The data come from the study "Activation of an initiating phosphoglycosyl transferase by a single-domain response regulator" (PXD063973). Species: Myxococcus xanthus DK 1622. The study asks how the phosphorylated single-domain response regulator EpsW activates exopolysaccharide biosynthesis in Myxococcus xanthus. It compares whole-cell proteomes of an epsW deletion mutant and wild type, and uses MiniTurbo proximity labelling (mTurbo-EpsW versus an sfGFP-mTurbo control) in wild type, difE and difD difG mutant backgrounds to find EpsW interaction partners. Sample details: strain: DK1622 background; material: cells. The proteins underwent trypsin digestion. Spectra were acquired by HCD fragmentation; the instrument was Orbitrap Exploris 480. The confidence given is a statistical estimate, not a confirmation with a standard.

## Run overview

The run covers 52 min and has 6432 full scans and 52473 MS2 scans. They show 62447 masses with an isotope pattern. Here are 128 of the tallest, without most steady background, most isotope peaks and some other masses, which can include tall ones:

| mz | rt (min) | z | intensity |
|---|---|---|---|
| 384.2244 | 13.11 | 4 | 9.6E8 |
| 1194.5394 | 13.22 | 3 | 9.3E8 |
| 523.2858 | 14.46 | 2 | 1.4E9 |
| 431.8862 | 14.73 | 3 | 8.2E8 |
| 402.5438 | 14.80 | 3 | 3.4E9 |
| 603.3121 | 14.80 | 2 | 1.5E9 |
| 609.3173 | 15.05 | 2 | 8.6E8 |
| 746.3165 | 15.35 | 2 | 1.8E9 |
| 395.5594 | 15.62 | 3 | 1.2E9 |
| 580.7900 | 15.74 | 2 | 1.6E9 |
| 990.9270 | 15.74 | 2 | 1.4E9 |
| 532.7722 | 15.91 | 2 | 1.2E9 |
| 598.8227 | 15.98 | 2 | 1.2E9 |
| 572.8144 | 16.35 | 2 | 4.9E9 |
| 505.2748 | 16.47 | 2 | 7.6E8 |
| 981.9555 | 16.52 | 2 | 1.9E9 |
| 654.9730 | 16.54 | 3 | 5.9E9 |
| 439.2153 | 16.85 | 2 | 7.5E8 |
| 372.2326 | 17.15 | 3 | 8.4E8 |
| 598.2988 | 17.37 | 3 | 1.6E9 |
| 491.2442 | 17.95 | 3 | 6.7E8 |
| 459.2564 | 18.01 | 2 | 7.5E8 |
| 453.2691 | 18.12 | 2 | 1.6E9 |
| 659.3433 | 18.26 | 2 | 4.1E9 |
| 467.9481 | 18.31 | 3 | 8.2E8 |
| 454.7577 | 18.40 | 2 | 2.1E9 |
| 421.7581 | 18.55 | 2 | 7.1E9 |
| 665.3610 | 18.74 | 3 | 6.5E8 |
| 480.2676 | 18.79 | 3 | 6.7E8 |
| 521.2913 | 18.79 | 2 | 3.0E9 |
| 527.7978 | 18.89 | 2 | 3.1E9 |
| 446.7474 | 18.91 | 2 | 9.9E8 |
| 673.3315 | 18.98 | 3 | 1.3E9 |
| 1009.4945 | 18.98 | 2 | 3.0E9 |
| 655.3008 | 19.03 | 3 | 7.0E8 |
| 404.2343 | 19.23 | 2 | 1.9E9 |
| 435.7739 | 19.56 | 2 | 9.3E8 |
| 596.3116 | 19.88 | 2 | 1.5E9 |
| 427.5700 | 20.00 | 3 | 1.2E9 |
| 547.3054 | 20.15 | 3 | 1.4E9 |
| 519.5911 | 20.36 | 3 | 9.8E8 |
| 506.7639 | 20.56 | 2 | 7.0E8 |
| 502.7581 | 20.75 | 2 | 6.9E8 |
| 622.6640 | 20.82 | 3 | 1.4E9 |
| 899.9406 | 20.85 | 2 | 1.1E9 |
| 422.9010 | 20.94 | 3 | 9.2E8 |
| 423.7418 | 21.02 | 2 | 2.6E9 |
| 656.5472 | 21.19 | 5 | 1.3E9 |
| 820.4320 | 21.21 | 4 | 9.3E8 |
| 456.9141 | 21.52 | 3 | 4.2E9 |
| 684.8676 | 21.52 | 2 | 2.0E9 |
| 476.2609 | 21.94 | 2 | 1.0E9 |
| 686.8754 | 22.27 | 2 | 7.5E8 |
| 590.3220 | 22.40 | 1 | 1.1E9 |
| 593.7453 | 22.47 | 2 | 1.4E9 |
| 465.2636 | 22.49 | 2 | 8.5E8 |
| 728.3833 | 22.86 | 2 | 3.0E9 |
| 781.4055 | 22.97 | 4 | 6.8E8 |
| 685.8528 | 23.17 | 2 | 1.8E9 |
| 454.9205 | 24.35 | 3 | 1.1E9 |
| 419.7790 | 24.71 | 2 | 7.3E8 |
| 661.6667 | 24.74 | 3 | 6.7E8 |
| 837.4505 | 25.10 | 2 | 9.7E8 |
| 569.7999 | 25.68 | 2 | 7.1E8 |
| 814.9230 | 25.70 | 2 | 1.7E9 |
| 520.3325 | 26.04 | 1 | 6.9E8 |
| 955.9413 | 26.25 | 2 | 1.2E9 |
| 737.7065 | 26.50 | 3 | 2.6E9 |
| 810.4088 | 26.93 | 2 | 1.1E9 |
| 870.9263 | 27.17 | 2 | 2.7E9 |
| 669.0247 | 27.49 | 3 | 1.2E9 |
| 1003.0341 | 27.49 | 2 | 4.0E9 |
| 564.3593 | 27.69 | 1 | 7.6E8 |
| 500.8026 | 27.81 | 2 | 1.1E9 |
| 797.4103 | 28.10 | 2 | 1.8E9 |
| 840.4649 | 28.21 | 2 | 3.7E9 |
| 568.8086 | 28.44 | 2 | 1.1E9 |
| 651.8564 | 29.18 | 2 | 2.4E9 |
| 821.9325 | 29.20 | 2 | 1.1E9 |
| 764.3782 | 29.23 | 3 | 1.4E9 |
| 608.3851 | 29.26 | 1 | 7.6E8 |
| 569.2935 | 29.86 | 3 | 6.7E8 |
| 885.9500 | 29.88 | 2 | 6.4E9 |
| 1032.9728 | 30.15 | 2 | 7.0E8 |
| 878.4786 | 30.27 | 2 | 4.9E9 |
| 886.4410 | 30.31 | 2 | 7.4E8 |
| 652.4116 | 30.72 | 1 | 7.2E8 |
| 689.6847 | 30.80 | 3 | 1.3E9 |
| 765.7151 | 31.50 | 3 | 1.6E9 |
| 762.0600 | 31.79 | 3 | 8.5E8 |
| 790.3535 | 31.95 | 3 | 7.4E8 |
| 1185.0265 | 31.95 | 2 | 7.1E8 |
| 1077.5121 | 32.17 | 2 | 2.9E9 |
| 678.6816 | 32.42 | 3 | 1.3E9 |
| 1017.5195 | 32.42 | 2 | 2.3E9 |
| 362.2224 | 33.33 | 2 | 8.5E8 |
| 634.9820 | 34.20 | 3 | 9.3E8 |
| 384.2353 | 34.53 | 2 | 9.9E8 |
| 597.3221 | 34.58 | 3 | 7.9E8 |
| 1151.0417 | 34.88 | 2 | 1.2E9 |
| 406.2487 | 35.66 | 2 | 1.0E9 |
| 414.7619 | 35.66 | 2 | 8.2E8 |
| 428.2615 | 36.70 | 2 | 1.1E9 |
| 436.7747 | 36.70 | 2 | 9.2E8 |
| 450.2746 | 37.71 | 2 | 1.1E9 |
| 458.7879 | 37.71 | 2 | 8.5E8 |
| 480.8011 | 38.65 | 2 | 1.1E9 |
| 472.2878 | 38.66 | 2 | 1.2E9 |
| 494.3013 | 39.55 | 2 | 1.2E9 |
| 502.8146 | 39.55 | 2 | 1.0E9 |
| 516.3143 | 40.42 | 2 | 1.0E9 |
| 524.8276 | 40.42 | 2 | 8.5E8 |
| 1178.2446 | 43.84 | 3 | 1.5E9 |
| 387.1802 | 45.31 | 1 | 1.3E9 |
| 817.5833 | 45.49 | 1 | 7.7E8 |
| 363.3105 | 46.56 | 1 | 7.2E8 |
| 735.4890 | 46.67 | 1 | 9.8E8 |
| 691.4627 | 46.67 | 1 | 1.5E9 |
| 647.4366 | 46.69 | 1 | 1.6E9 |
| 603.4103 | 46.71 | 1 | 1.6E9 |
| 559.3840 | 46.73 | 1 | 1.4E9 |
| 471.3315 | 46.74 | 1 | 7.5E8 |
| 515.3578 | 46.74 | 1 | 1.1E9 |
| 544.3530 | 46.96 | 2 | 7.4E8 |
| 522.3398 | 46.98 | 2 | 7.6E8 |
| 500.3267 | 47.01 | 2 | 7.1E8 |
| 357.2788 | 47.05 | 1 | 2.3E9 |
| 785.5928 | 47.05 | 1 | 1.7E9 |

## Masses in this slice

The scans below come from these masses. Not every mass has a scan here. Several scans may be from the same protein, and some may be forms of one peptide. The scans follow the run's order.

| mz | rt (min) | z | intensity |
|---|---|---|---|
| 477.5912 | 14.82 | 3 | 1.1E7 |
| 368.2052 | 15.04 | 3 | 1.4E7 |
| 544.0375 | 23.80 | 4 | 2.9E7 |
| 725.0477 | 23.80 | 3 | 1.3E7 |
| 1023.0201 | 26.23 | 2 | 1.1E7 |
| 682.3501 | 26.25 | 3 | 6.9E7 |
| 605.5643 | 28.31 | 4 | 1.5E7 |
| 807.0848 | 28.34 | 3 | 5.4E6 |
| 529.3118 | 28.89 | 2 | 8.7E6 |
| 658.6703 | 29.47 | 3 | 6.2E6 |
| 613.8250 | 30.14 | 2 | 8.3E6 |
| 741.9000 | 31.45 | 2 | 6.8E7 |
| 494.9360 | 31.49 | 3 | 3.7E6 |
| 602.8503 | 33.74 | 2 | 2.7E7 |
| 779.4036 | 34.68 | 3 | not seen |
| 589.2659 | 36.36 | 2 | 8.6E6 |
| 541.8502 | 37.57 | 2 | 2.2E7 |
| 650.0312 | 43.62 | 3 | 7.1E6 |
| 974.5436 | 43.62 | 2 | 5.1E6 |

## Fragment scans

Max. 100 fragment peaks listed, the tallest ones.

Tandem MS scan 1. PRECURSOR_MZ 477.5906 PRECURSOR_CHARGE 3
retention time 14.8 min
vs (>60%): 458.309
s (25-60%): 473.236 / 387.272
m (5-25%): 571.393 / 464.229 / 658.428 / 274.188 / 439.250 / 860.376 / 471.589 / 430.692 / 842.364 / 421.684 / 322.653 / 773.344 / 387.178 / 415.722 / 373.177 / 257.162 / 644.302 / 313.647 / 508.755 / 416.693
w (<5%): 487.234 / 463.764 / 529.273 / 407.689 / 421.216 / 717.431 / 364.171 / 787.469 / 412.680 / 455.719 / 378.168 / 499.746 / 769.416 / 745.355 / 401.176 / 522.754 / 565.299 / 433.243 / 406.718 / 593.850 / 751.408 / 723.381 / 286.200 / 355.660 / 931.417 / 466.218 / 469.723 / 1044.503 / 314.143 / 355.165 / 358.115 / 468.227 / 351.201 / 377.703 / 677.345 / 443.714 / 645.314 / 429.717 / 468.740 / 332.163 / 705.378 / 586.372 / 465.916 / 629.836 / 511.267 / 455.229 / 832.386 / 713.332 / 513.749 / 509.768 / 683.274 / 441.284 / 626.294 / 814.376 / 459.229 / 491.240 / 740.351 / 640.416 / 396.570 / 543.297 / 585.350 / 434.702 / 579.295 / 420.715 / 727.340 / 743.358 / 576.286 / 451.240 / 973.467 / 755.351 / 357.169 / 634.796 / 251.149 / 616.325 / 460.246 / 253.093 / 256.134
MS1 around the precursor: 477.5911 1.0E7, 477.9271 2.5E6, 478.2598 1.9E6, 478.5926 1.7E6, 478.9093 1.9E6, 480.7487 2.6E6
Match: DERKDESIAIVR (99%)
Peak annotations:
m/z 458.31: y4
m/z 387.27: y3
m/z 571.39: y5
m/z 658.43: y6
m/z 274.19: y2
m/z 439.25: y11+++
m/z 860.38: b7
m/z 471.59: precursor-H2O+++
m/z 430.69: b7++
m/z 842.36: b7-H2O
m/z 421.68: b7-H2O++
m/z 322.65: b5++
m/z 773.34: b6
m/z 387.18: b6++
m/z 257.16: y2-NH3
m/z 644.30: b5
m/z 313.65: b5-H2O++
m/z 487.23: b8++
m/z 529.27: b4
m/z 787.47: y7
m/z 378.17: b6-H2O++
m/z 401.18: b3
m/z 522.75: b9++
m/z 593.85: y10++
m/z 286.20: y5++
m/z 1044.50: b9
m/z 314.14: b5-NH3++
m/z 511.27: b4-H2O
m/z 832.39: a7
m/z 513.75: b9-H2O++
m/z 441.28: y4-NH3
m/z 626.29: b5-H2O
m/z 640.42: y6-H2O
m/z 579.30: b10++
m/z 973.47: b8
m/z 256.13: b4-H2O++

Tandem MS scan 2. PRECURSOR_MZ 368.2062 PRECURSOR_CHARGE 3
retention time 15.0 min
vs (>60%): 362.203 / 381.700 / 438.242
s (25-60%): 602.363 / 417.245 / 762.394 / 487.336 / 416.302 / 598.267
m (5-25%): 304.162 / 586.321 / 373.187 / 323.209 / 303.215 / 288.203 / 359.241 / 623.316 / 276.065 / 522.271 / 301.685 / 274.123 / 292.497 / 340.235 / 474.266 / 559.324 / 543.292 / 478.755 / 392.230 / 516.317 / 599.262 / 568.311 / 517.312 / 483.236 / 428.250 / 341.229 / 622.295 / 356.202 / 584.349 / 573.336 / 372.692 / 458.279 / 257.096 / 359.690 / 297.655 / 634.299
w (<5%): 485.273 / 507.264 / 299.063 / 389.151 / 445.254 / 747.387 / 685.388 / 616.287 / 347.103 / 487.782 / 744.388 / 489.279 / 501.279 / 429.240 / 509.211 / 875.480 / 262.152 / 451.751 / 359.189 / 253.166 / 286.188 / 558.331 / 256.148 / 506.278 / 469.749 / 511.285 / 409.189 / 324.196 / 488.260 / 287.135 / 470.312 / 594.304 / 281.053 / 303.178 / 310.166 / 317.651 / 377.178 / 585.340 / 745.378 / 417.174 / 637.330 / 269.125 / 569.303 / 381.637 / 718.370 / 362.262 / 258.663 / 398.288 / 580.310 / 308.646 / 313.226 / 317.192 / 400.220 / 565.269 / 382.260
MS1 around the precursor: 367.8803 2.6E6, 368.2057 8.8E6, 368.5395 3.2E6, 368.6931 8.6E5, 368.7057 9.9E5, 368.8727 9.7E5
Match: QVLC[Carbamidomethyl]DALRK (99%)
Peak annotations:
m/z 362.20: precursor-H2O+++
m/z 381.70: y6++
m/z 438.24: y7++
m/z 602.36: y5
m/z 762.39: y6
m/z 487.34: y4
m/z 416.30: y3
m/z 598.27: b5-H2O
m/z 373.19: y6-NH3++
m/z 323.21: b3-H2O
m/z 303.22: y2
m/z 276.07: internal C[Carbamidomethyl]D
m/z 301.69: y5++
m/z 274.12: internal LC[Carbamidomethyl]
m/z 292.50: y7+++
m/z 478.76: b8++
m/z 483.24: b4-H2O
m/z 341.23: internal ALR
m/z 584.35: y5-H2O
m/z 372.69: y6-H2O++
m/z 389.15: internal LC[Carbamidomethyl]D
m/z 347.10: internal C[Carbamidomethyl]DA
m/z 487.78: y8++
m/z 744.39: y6-H2O
m/z 429.24: y7-H2O++
m/z 875.48: y7
m/z 286.19: y2-NH3
m/z 469.75: b8-H2O++
m/z 324.20: b3-NH3
m/z 470.31: y4-NH3
m/z 585.34: y5-NH3
m/z 398.29: y3-H2O
m/z 313.23: a3
Probably mixed in: KNEIVTGIAR (3+), giving y3 359.24, b4 485.27, y5 517.31, b6 685.39

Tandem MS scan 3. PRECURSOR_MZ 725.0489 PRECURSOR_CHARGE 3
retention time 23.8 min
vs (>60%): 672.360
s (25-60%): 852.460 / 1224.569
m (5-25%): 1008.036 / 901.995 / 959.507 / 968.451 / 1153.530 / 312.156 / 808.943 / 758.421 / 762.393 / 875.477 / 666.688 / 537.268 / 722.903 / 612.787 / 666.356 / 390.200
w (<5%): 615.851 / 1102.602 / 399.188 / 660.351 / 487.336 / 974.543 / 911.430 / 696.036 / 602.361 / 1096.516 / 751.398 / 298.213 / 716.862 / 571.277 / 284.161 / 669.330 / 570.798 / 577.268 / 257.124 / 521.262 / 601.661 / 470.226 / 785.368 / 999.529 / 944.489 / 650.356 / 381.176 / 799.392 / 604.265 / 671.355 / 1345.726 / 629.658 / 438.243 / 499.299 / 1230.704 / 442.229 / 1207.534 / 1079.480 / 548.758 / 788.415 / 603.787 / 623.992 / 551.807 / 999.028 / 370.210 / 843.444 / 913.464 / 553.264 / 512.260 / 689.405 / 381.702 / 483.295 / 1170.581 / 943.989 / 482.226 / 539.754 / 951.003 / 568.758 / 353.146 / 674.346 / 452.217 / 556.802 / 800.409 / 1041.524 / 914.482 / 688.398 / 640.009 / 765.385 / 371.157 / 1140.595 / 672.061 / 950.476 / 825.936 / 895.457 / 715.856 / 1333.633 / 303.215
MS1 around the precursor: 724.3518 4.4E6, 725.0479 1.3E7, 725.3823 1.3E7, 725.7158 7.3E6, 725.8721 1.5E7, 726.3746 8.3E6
Against scan 2, the neutral mass is about 1070.53 Da heavier. The peaks in common include scan 2's y2, y4, y5, y6, y6++, y7 and y7++.
Match: SAPDVSTAVDKQVLC[Carbamidomethyl]DALRK (99%)
Peak annotations:
m/z 672.36: y18+++
m/z 852.46: y15++
m/z 1008.04: y18++
m/z 902.00: y16++
m/z 959.51: y17++
m/z 312.16: internal PDV
m/z 808.94: y14++
m/z 758.42: y13++
m/z 762.39: y6
m/z 875.48: y7
m/z 722.90: y12++
m/z 615.85: y10++
m/z 1102.60: y9
m/z 399.19: internal PDVS
m/z 487.34: y4
m/z 974.54: y8
m/z 696.04: y19+++
m/z 602.36: y5
m/z 571.28: internal PDVSTA
m/z 470.23: b5
m/z 999.53: y18-NH3++
m/z 1345.73: y11
m/z 438.24: y7++
m/z 1230.70: y10
m/z 442.23: a5
m/z 551.81: y9++
m/z 999.03: y18-H2O++
m/z 381.70: y6++
m/z 951.00: y17-NH3++
m/z 353.15: b4-H2O
m/z 452.22: b5-H2O
m/z 640.01: y17+++
m/z 371.16: b4
m/z 303.22: y2
Probably mixed in: LIAGQGC[Carbamidomethyl]TIFGEGK (2+), giving b3 298.21, y4 390.20, b5 483.30, y5 537.27, y6 650.36, y7 751.40, y8 911.43, b9 914.48, y9 968.45, y10 1096.52, y11 1153.53, y12 1224.57

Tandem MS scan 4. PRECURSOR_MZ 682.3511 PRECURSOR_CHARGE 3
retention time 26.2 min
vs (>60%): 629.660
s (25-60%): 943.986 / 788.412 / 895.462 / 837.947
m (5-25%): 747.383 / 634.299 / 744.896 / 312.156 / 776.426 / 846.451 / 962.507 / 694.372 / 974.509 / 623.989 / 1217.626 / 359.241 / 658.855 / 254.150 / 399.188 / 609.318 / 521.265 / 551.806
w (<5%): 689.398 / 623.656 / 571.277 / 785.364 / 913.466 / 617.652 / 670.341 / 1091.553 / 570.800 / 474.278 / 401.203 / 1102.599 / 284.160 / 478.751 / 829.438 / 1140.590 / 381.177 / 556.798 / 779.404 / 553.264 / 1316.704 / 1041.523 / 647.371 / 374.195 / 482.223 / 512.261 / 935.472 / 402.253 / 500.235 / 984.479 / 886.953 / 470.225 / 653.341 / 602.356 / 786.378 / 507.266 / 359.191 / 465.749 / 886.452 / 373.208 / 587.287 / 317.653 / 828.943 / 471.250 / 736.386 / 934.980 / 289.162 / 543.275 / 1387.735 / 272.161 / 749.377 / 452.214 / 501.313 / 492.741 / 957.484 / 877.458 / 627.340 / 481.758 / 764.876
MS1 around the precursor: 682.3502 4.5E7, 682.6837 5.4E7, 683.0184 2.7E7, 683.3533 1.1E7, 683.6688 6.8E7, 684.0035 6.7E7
Relative to scan 3, the neutral mass is about 128.09 Da lighter. Recurring here: scan 3's b5. Moved by the same mass, divided by the ion's charge: scan 3's y4 to 359.24 (y3 here), y6 to 634.30 (y5 here), y6++ to 317.65 (y5++ here), y7 to 747.38 (y6 here), y7++ to 374.20 (y6++ here).
Match: SAPDVSTAVDKQVLC[Carbamidomethyl]DALR (99%)
Peak annotations:
m/z 629.66: y17+++
m/z 943.99: y17++
m/z 788.41: y14++
m/z 895.46: y16++
m/z 837.95: y15++
m/z 747.38: y6
m/z 634.30: y5
m/z 744.90: y13++
m/z 312.16: internal PDV
m/z 846.45: y7
m/z 694.37: y12++
m/z 974.51: y8
m/z 1217.63: y10
m/z 359.24: y3
m/z 658.86: y11++
m/z 254.15: internal TAV-H2O
m/z 399.19: internal PDVS
m/z 609.32: y10++
m/z 551.81: y9++
m/z 1102.60: y9
m/z 478.75: y8-H2O++
m/z 829.44: y15-H2O++ isotope
m/z 779.40: y14-H2O++
m/z 1316.70: y11
m/z 374.20: y6++
m/z 935.47: y17-NH3++
m/z 500.24: internal PDVST
m/z 886.95: y16-NH3++
m/z 470.23: b5
m/z 653.34: y18+++
m/z 359.19: internal VSTA
m/z 886.45: y16-H2O++
m/z 317.65: y5++
m/z 828.94: y15-H2O++
m/z 736.39: y13-NH3++
m/z 934.98: y17-H2O++
m/z 1387.74: y12
m/z 272.16: internal TAV
m/z 452.21: b5-H2O
m/z 957.48: y8-NH3

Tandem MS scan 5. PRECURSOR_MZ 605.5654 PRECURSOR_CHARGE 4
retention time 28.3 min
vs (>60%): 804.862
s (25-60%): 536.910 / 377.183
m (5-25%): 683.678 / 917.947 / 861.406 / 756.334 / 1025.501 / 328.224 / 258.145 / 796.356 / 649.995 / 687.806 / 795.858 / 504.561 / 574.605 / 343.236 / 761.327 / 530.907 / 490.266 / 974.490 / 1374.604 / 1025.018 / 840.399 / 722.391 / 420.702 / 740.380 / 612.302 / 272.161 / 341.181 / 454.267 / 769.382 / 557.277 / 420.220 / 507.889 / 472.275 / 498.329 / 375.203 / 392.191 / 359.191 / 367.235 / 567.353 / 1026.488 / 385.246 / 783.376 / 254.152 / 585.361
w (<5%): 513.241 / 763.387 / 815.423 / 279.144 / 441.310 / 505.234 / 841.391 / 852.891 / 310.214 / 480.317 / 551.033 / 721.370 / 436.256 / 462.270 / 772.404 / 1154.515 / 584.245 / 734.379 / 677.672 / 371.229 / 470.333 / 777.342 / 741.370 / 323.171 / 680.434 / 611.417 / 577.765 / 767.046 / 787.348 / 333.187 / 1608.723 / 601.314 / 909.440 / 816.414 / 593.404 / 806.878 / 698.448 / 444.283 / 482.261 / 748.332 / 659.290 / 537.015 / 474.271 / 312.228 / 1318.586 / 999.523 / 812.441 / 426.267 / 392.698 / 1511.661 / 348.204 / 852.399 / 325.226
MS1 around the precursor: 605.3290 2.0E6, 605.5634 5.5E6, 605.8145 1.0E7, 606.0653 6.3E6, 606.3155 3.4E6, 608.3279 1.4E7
Match: LSGLTLLLPHGYEGQGPEHSSAR (99%)
Peak annotations:
m/z 804.86: y15++
m/z 536.91: y15+++
m/z 683.68: y19+++
m/z 917.95: y17++
m/z 861.41: y16++
m/z 756.33: y14++
m/z 328.22: internal LTL
m/z 258.15: b3
m/z 796.36: y15-NH3++
m/z 650.00: y18+++
m/z 687.81: y13++
m/z 795.86: y15-H2O++
m/z 504.56: y14+++
m/z 574.61: y16+++
m/z 343.24: a4
m/z 974.49: y18++
m/z 1374.60: y13
m/z 1025.02: y19++
m/z 840.40: y8
m/z 420.70: y8++
m/z 740.38: y21+++
m/z 612.30: y17+++
m/z 272.16: internal GLT
m/z 454.27: b5-H2O
m/z 769.38: y22+++
m/z 557.28: y5
m/z 420.22: y4
m/z 472.28: b5
m/z 392.19: y7++
m/z 359.19: internal SGLT
m/z 567.35: b6-H2O
m/z 385.25: internal GLTL
m/z 783.38: y7
m/z 254.15: internal GLT-H2O
m/z 585.36: b6
m/z 513.24: y10++
m/z 279.14: y5++
m/z 441.31: internal LTLL
m/z 852.89: y16-NH3++
m/z 310.21: internal LTL-H2O
m/z 721.37: y20+++
m/z 1154.52: y11
m/z 584.25: internal PHGYE
m/z 371.23: b4
m/z 680.43: b7-H2O
m/z 577.77: y11++
m/z 333.19: y3
m/z 1608.72: y15
m/z 601.31: precursor-NH3++++
m/z 909.44: y17-NH3++
m/z 698.45: b7
m/z 444.28: a5
m/z 659.29: y12++
m/z 1511.66: y14
m/z 348.20: internal LPH
m/z 852.40: y16-H2O++

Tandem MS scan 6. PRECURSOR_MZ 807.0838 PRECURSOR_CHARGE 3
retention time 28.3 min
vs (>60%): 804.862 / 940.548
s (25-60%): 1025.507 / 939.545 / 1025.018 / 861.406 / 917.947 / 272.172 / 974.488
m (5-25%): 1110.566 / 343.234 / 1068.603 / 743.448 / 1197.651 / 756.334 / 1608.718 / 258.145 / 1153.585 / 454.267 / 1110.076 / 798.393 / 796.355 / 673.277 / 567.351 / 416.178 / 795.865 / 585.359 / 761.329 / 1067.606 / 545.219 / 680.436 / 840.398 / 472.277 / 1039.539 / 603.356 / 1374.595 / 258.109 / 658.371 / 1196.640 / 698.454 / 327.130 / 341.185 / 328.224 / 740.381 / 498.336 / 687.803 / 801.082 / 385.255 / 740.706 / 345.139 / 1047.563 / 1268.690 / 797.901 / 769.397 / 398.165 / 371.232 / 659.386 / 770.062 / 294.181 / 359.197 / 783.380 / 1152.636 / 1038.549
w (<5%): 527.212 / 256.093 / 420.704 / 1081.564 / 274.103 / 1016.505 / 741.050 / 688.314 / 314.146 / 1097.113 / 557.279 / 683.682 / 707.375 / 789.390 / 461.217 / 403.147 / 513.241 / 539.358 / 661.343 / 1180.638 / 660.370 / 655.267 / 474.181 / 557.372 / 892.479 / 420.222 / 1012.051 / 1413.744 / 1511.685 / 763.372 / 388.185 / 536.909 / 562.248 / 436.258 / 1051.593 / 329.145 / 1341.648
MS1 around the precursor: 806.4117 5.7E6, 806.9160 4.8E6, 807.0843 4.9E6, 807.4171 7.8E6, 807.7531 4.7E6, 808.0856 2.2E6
Same neutral mass as scan 5, at another charge and at about the same time. Recurring here: scan 5's y14++, y15, y15++, y16++, y17++, y18++, y19++ and y21+++.
Match: LSGLTLLLPHGYEGQGPEHSSAR (99%)
Peak annotations:
m/z 804.86: y15++
m/z 1025.02: y19++
m/z 861.41: y16++
m/z 917.95: y17++
m/z 974.49: y18++
m/z 343.23: a4
m/z 756.33: y14++
m/z 1608.72: y15
m/z 258.15: b3
m/z 1153.59: y22++
m/z 454.27: b5-H2O
m/z 1110.08: y21++
m/z 796.36: y15-NH3++
m/z 567.35: b6-H2O
m/z 795.87: y15-H2O++
m/z 585.36: b6
m/z 680.44: b7-H2O
m/z 840.40: y8
m/z 472.28: b5
m/z 1374.60: y13
m/z 698.45: b7
m/z 328.22: internal LTL
m/z 740.38: y21+++
m/z 687.80: y13++
m/z 801.08: precursor-H2O+++
m/z 371.23: b4
m/z 783.38: y7
m/z 420.70: y8++
m/z 1081.56: y20++
m/z 1016.51: y19-NH3++
m/z 557.28: y5
m/z 513.24: y10++
m/z 420.22: y4
m/z 1511.69: y14
Probably mixed in: AADSAEQPALC[Carbamidomethyl]LIPR (2+), giving b3 258.11, y2 272.17, b4 345.14, y3 385.26, b5 416.18, b6 545.22, y5 658.37, b7 673.28, y8 939.55, y9 1067.61

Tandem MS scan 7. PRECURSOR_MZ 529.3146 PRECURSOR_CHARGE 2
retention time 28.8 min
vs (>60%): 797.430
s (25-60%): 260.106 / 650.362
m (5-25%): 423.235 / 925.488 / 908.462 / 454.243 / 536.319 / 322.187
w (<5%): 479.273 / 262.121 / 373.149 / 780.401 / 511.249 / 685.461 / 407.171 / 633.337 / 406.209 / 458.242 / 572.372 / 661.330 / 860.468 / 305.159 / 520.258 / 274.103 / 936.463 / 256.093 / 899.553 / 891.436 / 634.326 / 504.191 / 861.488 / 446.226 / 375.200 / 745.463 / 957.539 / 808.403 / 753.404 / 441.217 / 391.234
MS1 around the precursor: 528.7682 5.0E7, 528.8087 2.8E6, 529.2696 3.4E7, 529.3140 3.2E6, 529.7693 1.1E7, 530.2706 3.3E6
Match: ASDVLAGLIAK (65%)
Peak annotations:
m/z 685.46: y7
m/z 572.37: y6
m/z 274.10: b3
m/z 256.09: b3-H2O
m/z 899.55: y9

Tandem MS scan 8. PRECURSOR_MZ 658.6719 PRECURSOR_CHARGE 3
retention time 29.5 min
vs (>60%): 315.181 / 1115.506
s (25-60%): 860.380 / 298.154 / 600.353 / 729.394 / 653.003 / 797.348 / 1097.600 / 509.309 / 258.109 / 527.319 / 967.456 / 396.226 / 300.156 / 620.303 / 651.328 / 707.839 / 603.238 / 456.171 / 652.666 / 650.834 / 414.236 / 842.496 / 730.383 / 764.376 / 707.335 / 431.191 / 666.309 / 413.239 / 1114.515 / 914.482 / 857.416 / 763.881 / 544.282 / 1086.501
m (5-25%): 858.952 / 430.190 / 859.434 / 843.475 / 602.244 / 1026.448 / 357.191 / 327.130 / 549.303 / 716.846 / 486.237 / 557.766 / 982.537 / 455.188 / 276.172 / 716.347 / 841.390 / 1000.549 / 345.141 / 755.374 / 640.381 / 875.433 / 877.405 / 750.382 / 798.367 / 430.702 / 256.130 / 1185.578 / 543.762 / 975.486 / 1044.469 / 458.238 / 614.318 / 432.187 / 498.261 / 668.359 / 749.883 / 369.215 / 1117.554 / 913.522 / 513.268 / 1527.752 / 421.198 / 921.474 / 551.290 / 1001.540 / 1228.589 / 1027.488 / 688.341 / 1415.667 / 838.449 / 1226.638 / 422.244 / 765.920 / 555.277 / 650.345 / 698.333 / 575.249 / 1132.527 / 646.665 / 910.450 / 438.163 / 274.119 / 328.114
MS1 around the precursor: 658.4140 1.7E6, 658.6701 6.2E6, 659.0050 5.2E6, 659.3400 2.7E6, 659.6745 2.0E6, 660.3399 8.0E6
Match: QESQFKEPSALEGLWKP (99%)
Peak annotations:
m/z 315.18: internal WK
m/z 1115.51: b10-NH3
m/z 860.38: b7-NH3
m/z 600.35: y5
m/z 729.39: y6
m/z 653.00: precursor-H2O+++ isotope
m/z 1097.60: y10
m/z 258.11: b2
m/z 300.16: internal LEG
m/z 707.84: b13-H2O++ isotope
m/z 603.24: b5-NH3
m/z 456.17: b4-NH3
m/z 652.67: precursor-H2O+++
m/z 764.38: b14-NH3++
m/z 707.34: b13-H2O++
m/z 413.24: internal LEGL
m/z 1114.52: b10-H2O
m/z 857.42: b15-NH3++
m/z 763.88: b14-H2O++
m/z 858.95: y15++
m/z 357.19: internal GLW
m/z 327.13: b3-H2O
m/z 549.30: y10++
m/z 716.85: b13++ isotope
m/z 486.24: internal EGLW
m/z 557.77: b10-H2O++
m/z 982.54: y9-H2O
m/z 455.19: b4-H2O
m/z 276.17: internal FK
m/z 716.35: b13++
m/z 1000.55: y9
m/z 345.14: b3
m/z 877.41: b7
m/z 256.13: internal PSA
m/z 1044.47: b9-NH3
m/z 369.22: internal PSAL
m/z 913.52: y8
m/z 1228.59: b11-NH3
m/z 1226.64: y11
m/z 555.28: internal PSALEG
m/z 1132.53: b10
m/z 328.11: b3-NH3

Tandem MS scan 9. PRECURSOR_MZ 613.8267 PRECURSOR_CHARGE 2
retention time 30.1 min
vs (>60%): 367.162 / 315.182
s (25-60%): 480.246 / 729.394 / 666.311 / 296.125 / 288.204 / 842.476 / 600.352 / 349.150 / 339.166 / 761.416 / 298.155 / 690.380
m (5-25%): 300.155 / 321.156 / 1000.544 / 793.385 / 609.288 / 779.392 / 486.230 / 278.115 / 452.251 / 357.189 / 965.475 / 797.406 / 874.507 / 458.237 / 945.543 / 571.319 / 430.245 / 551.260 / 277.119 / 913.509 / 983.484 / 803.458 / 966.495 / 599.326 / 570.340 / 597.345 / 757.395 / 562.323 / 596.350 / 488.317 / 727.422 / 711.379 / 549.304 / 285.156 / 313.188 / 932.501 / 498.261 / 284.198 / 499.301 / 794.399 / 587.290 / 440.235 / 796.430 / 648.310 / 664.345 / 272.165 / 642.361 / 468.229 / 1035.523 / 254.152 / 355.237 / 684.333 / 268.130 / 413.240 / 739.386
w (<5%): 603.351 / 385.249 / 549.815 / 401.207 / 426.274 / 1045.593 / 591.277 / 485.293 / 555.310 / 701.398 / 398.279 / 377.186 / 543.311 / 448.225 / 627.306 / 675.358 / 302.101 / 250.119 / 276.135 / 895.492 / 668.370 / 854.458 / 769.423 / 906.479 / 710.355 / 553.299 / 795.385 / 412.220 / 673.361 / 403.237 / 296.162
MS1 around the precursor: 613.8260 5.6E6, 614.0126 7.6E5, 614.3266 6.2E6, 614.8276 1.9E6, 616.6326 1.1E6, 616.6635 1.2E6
Against scan 8, this peptide measures about 747.36 Da lighter. Recurring here: that scan's y5, y6, y8, y9 and y10++.
Match: EPSALEGLWKP (99%)
Peak annotations:
m/z 367.16: b4-H2O
m/z 480.25: b5-H2O
m/z 729.39: y6
m/z 666.31: b7-H2O
m/z 296.13: b3-H2O
m/z 842.48: y7
m/z 600.35: y5
m/z 300.16: internal LEG
m/z 1000.54: y9
m/z 609.29: b6-H2O
m/z 779.39: b8-H2O
m/z 965.48: b9-H2O
m/z 797.41: b8
m/z 430.25: y3
m/z 913.51: y8
m/z 983.48: b9
m/z 711.38: y6-H2O
m/z 549.30: y10++
m/z 498.26: b5
m/z 413.24: internal LEGL
m/z 627.31: b6

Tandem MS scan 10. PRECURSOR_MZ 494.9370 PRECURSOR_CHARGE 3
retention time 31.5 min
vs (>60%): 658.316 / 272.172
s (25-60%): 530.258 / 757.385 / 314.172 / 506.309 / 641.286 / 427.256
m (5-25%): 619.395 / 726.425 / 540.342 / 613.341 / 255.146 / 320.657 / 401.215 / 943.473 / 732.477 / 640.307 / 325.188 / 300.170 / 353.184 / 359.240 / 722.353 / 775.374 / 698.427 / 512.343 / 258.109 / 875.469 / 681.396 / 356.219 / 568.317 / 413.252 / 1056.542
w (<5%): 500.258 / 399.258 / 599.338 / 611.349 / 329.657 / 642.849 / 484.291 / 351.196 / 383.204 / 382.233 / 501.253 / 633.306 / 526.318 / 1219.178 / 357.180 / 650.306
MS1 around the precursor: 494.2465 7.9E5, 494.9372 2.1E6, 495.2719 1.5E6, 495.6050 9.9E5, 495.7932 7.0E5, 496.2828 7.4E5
Match: LAELLWVQEEPR (99%)
Peak annotations:
m/z 658.32: y5
m/z 272.17: y2
m/z 530.26: y4
m/z 757.39: y6
m/z 314.17: b3
m/z 641.29: y5-NH3
m/z 427.26: b4
m/z 726.43: b6
m/z 540.34: b5
m/z 255.15: y2-NH3
m/z 320.66: y5-H2O++
m/z 401.22: y3
m/z 943.47: y7
m/z 640.31: y5-H2O
m/z 300.17: internal LW
m/z 698.43: a6
m/z 512.34: a5
m/z 356.22: internal ELL
m/z 413.25: internal LLW
m/z 1056.54: y8
m/z 399.26: a4
m/z 383.20: y3-H2O
m/z 357.18: internal VQE
Probably mixed in: EGALLFLAR (2+), giving b3 258.11, y3 359.24, y4 506.31, y5 619.40, y6 732.48

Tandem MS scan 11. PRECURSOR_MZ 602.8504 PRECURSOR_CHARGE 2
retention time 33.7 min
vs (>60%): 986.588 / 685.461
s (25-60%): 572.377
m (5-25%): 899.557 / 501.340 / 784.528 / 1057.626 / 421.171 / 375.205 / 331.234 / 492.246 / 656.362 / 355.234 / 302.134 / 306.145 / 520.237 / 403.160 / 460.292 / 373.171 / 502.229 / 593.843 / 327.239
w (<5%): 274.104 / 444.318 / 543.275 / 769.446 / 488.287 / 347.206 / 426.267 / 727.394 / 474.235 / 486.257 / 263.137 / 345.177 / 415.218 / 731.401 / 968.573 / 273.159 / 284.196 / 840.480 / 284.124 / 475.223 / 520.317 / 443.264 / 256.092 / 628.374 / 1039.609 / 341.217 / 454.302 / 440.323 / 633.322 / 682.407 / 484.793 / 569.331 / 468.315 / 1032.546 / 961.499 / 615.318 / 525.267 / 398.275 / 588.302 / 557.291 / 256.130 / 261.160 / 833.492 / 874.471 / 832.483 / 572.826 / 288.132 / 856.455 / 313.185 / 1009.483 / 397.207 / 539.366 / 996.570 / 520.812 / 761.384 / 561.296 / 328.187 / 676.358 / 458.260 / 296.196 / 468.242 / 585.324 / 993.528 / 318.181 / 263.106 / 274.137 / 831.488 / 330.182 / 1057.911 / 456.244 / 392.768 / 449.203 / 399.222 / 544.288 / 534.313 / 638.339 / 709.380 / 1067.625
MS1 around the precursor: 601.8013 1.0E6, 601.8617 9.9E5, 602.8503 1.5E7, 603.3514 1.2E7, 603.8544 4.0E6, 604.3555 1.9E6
Match: FASDVLAGLIAK (99%)
Peak annotations:
m/z 986.59: y10
m/z 685.46: y7
m/z 572.38: y6
m/z 899.56: y9
m/z 501.34: y5
m/z 784.53: y8
m/z 1057.63: y11
m/z 421.17: b4
m/z 331.23: y3
m/z 492.25: a5
m/z 355.23: internal LAGL
m/z 302.13: internal SDV
m/z 306.15: b3
m/z 520.24: b5
m/z 403.16: b4-H2O
m/z 373.17: internal ASDV
m/z 502.23: b5-H2O
m/z 593.84: precursor-H2O++
m/z 274.10: internal ASD
m/z 444.32: y4
m/z 415.22: internal SDVL
m/z 968.57: y10-H2O
m/z 284.20: internal VLA
m/z 284.12: internal SDV-H2O
m/z 256.09: internal ASD-H2O
m/z 1039.61: y11-H2O
m/z 341.22: internal VLAG
m/z 633.32: b6
m/z 484.79: y10-H2O++
m/z 615.32: b6-H2O
m/z 874.47: b9
m/z 288.13: b3-H2O
m/z 856.46: b9-H2O
m/z 761.38: b8
m/z 328.19: internal DVL
m/z 392.77: y8++
m/z 399.22: internal DVLA

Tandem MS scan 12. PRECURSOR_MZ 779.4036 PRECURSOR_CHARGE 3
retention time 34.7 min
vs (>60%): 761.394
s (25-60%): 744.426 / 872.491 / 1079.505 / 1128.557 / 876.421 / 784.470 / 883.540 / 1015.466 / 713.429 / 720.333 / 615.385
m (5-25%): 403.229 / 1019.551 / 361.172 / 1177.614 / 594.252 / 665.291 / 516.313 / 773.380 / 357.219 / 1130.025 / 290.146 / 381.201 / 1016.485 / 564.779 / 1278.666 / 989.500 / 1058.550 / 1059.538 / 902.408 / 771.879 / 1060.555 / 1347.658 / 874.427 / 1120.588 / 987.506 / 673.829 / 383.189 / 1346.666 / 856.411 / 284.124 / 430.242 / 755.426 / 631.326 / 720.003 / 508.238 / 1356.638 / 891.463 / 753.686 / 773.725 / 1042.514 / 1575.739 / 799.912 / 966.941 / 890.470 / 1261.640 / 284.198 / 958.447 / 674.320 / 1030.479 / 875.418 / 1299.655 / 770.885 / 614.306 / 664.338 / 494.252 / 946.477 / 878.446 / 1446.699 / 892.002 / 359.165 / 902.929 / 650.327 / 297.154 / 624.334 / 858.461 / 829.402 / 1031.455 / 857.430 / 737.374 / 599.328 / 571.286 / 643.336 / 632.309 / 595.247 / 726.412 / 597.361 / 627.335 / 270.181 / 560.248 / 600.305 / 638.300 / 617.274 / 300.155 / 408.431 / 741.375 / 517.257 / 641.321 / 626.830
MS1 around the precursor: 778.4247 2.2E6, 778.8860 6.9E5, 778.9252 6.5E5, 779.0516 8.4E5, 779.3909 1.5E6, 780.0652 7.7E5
Match: EATSKVEELATGTFQEVILDR (99%)
Peak annotations:
m/z 744.43: y6
m/z 872.49: y7
m/z 615.39: y5
m/z 403.23: y3
m/z 1019.55: y8
m/z 1177.61: y10
m/z 516.31: y4
m/z 290.15: y2
m/z 1278.67: y11
m/z 1058.55: b10
m/z 1059.54: y19-H2O++
m/z 874.43: b8
m/z 1120.59: y9
m/z 987.51: b9
m/z 856.41: b8-H2O
m/z 284.12: b3-H2O
m/z 631.33: y11-NH3++
m/z 773.73: precursor-NH3+++
m/z 1575.74: b15-NH3
m/z 1261.64: y11-NH3
m/z 1299.66: b13-H2O
m/z 494.25: b9++
m/z 1446.70: b14-H2O
m/z 650.33: b13-H2O++
m/z 571.29: b11-H2O++
m/z 726.41: y6-H2O
m/z 597.36: y5-H2O
m/z 600.31: b12-NH3++
m/z 300.16: b6-NH3++
m/z 517.26: b5

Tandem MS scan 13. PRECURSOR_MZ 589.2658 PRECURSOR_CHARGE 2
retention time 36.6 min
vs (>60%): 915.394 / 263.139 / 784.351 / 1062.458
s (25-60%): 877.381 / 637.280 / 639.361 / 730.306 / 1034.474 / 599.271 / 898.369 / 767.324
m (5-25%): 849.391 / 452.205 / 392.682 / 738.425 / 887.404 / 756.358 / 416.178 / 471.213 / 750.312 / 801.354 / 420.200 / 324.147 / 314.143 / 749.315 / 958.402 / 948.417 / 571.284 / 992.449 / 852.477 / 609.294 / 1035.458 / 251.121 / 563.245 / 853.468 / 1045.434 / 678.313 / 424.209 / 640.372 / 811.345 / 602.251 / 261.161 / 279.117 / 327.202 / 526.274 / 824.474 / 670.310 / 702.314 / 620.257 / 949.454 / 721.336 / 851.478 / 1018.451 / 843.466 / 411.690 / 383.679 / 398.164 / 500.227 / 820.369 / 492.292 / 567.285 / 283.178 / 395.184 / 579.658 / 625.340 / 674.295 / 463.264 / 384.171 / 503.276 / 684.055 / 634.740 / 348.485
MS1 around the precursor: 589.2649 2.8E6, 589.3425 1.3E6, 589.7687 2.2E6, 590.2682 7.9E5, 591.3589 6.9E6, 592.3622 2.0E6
Match: NAGAWHFMFP (99%)
Peak annotations:
m/z 915.39: b8
m/z 263.14: y2
m/z 784.35: b7
m/z 1062.46: b9
m/z 637.28: b6
m/z 1034.47: a9
m/z 898.37: b8-NH3
m/z 767.32: b7-NH3
m/z 452.21: internal GAWH
m/z 392.68: b7++
m/z 887.40: a8
m/z 756.36: a7
m/z 416.18: internal HFM
m/z 471.21: internal WHF
m/z 324.15: internal WH
m/z 314.14: b4
m/z 992.45: y8
m/z 609.29: a6
m/z 251.12: internal FM-CO
m/z 563.25: internal HFMF
m/z 1045.43: b9-NH3
m/z 678.31: y5
m/z 602.25: internal WHFM
m/z 279.12: internal FM
m/z 620.26: b6-NH3
m/z 383.68: b7-H2O++
m/z 500.23: b5
m/z 395.18: internal AWH
m/z 384.17: b7-NH3++

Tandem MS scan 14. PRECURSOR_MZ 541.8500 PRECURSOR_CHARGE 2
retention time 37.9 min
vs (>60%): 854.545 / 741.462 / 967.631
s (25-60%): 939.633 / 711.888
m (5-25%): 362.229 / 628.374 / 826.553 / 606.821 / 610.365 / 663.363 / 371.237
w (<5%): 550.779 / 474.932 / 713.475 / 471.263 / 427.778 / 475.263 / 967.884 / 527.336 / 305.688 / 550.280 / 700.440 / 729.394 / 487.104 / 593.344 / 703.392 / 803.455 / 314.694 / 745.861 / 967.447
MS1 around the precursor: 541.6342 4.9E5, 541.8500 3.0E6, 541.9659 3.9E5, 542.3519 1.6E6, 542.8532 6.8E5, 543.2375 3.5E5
Match: RLSGLTLLLP (98%)
Peak annotations:
m/z 854.55: b8
m/z 741.46: b7
m/z 967.63: b9
m/z 939.63: a9
m/z 362.23: b7-H2O++
m/z 628.37: b6
m/z 826.55: a8
m/z 610.37: b6-H2O
m/z 371.24: b7++
m/z 427.78: b8++
m/z 527.34: b5
m/z 305.69: b6-H2O++
m/z 314.69: b6++

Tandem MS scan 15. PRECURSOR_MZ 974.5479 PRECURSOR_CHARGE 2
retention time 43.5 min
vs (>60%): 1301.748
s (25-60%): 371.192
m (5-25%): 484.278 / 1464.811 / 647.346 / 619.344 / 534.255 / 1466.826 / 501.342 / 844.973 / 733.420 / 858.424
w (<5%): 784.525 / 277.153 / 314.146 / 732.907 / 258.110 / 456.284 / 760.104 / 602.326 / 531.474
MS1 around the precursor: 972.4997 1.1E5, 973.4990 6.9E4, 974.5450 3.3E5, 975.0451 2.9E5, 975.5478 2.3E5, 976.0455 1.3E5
Match: LEQLYPFASDVLAGLIAK (90%)
Peak annotations:
m/z 1301.75: y13
m/z 371.19: b3
m/z 484.28: b4
m/z 1464.81: y14
m/z 647.35: b5
m/z 619.34: a5
m/z 534.26: internal EQLY
m/z 501.34: y5
m/z 844.97: y16-NH3++
m/z 784.53: y8
m/z 277.15: internal LY
m/z 732.91: y14++
m/z 258.11: internal EQ
m/z 456.28: a4

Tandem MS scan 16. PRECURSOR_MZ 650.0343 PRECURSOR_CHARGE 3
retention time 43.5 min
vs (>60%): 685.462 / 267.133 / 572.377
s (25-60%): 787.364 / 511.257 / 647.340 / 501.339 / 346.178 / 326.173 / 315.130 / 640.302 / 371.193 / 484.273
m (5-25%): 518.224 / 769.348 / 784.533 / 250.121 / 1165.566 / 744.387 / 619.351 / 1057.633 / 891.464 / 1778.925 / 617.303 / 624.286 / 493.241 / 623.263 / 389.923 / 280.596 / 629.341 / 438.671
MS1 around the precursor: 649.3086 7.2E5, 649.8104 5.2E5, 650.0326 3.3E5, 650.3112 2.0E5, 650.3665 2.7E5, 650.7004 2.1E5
Same neutral mass as scan 15, at another charge and at about the same time. The peaks in common include that scan's b3, b4, b5, y5 and y8.
Match: LEQLYPFASDVLAGLIAK (99%)
Peak annotations:
m/z 685.46: y7
m/z 572.38: y6
m/z 647.34: b5
m/z 501.34: y5
m/z 371.19: b3
m/z 484.27: b4
m/z 518.22: internal PFASD
m/z 784.53: y8
m/z 744.39: b6
m/z 1057.63: y11
m/z 891.46: b7

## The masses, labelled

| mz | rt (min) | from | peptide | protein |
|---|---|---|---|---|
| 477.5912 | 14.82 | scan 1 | DERKDESIAIVR | sucA |
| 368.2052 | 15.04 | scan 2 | QVLC[Carbamidomethyl]DALRK | sucA |
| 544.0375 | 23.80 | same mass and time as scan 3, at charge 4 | SAPDVSTAVDKQVLC[Carbamidomethyl]DALRK | sucA |
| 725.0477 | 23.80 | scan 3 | SAPDVSTAVDKQVLC[Carbamidomethyl]DALRK | sucA |
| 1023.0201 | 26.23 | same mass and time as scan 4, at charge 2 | SAPDVSTAVDKQVLC[Carbamidomethyl]DALR | sucA |
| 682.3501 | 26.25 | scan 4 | SAPDVSTAVDKQVLC[Carbamidomethyl]DALR | sucA |
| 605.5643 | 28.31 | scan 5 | LSGLTLLLPHGYEGQGPEHSSAR | sucA |
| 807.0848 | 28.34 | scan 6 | LSGLTLLLPHGYEGQGPEHSSAR | sucA |
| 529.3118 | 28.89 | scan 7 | ASDVLAGLIAK (uncertain) | sucA, if the peptide is right |
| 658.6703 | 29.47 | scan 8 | QESQFKEPSALEGLWKP | sucA |
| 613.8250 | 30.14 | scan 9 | EPSALEGLWKP | sucA |
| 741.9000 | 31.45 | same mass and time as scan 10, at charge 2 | LAELLWVQEEPR | sucA |
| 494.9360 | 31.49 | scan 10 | LAELLWVQEEPR | sucA |
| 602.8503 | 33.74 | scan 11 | FASDVLAGLIAK | sucA |
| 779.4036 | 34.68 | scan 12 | EATSKVEELATGTFQEVILDR | sucA |
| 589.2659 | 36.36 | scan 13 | NAGAWHFMFP | sucA |
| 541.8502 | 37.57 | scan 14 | RLSGLTLLLP | sucA |
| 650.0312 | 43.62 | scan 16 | LEQLYPFASDVLAGLIAK | sucA |
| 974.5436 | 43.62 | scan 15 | LEQLYPFASDVLAGLIAK | sucA |

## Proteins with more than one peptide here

- Scans 1, 2, 3, 4, 5, 6, 8, 9, 10, 11, 12, 13, 14, 15 and 16: 13 peptides of oxoglutarate dehydrogenase (succinyl-transferring) (sucA, Q1CZK3). These scans cover residues 538-554, 562-581, 733-756, 809-829, 854-883 and 887-908 of its 963 residues. Scan 7 may belong here too.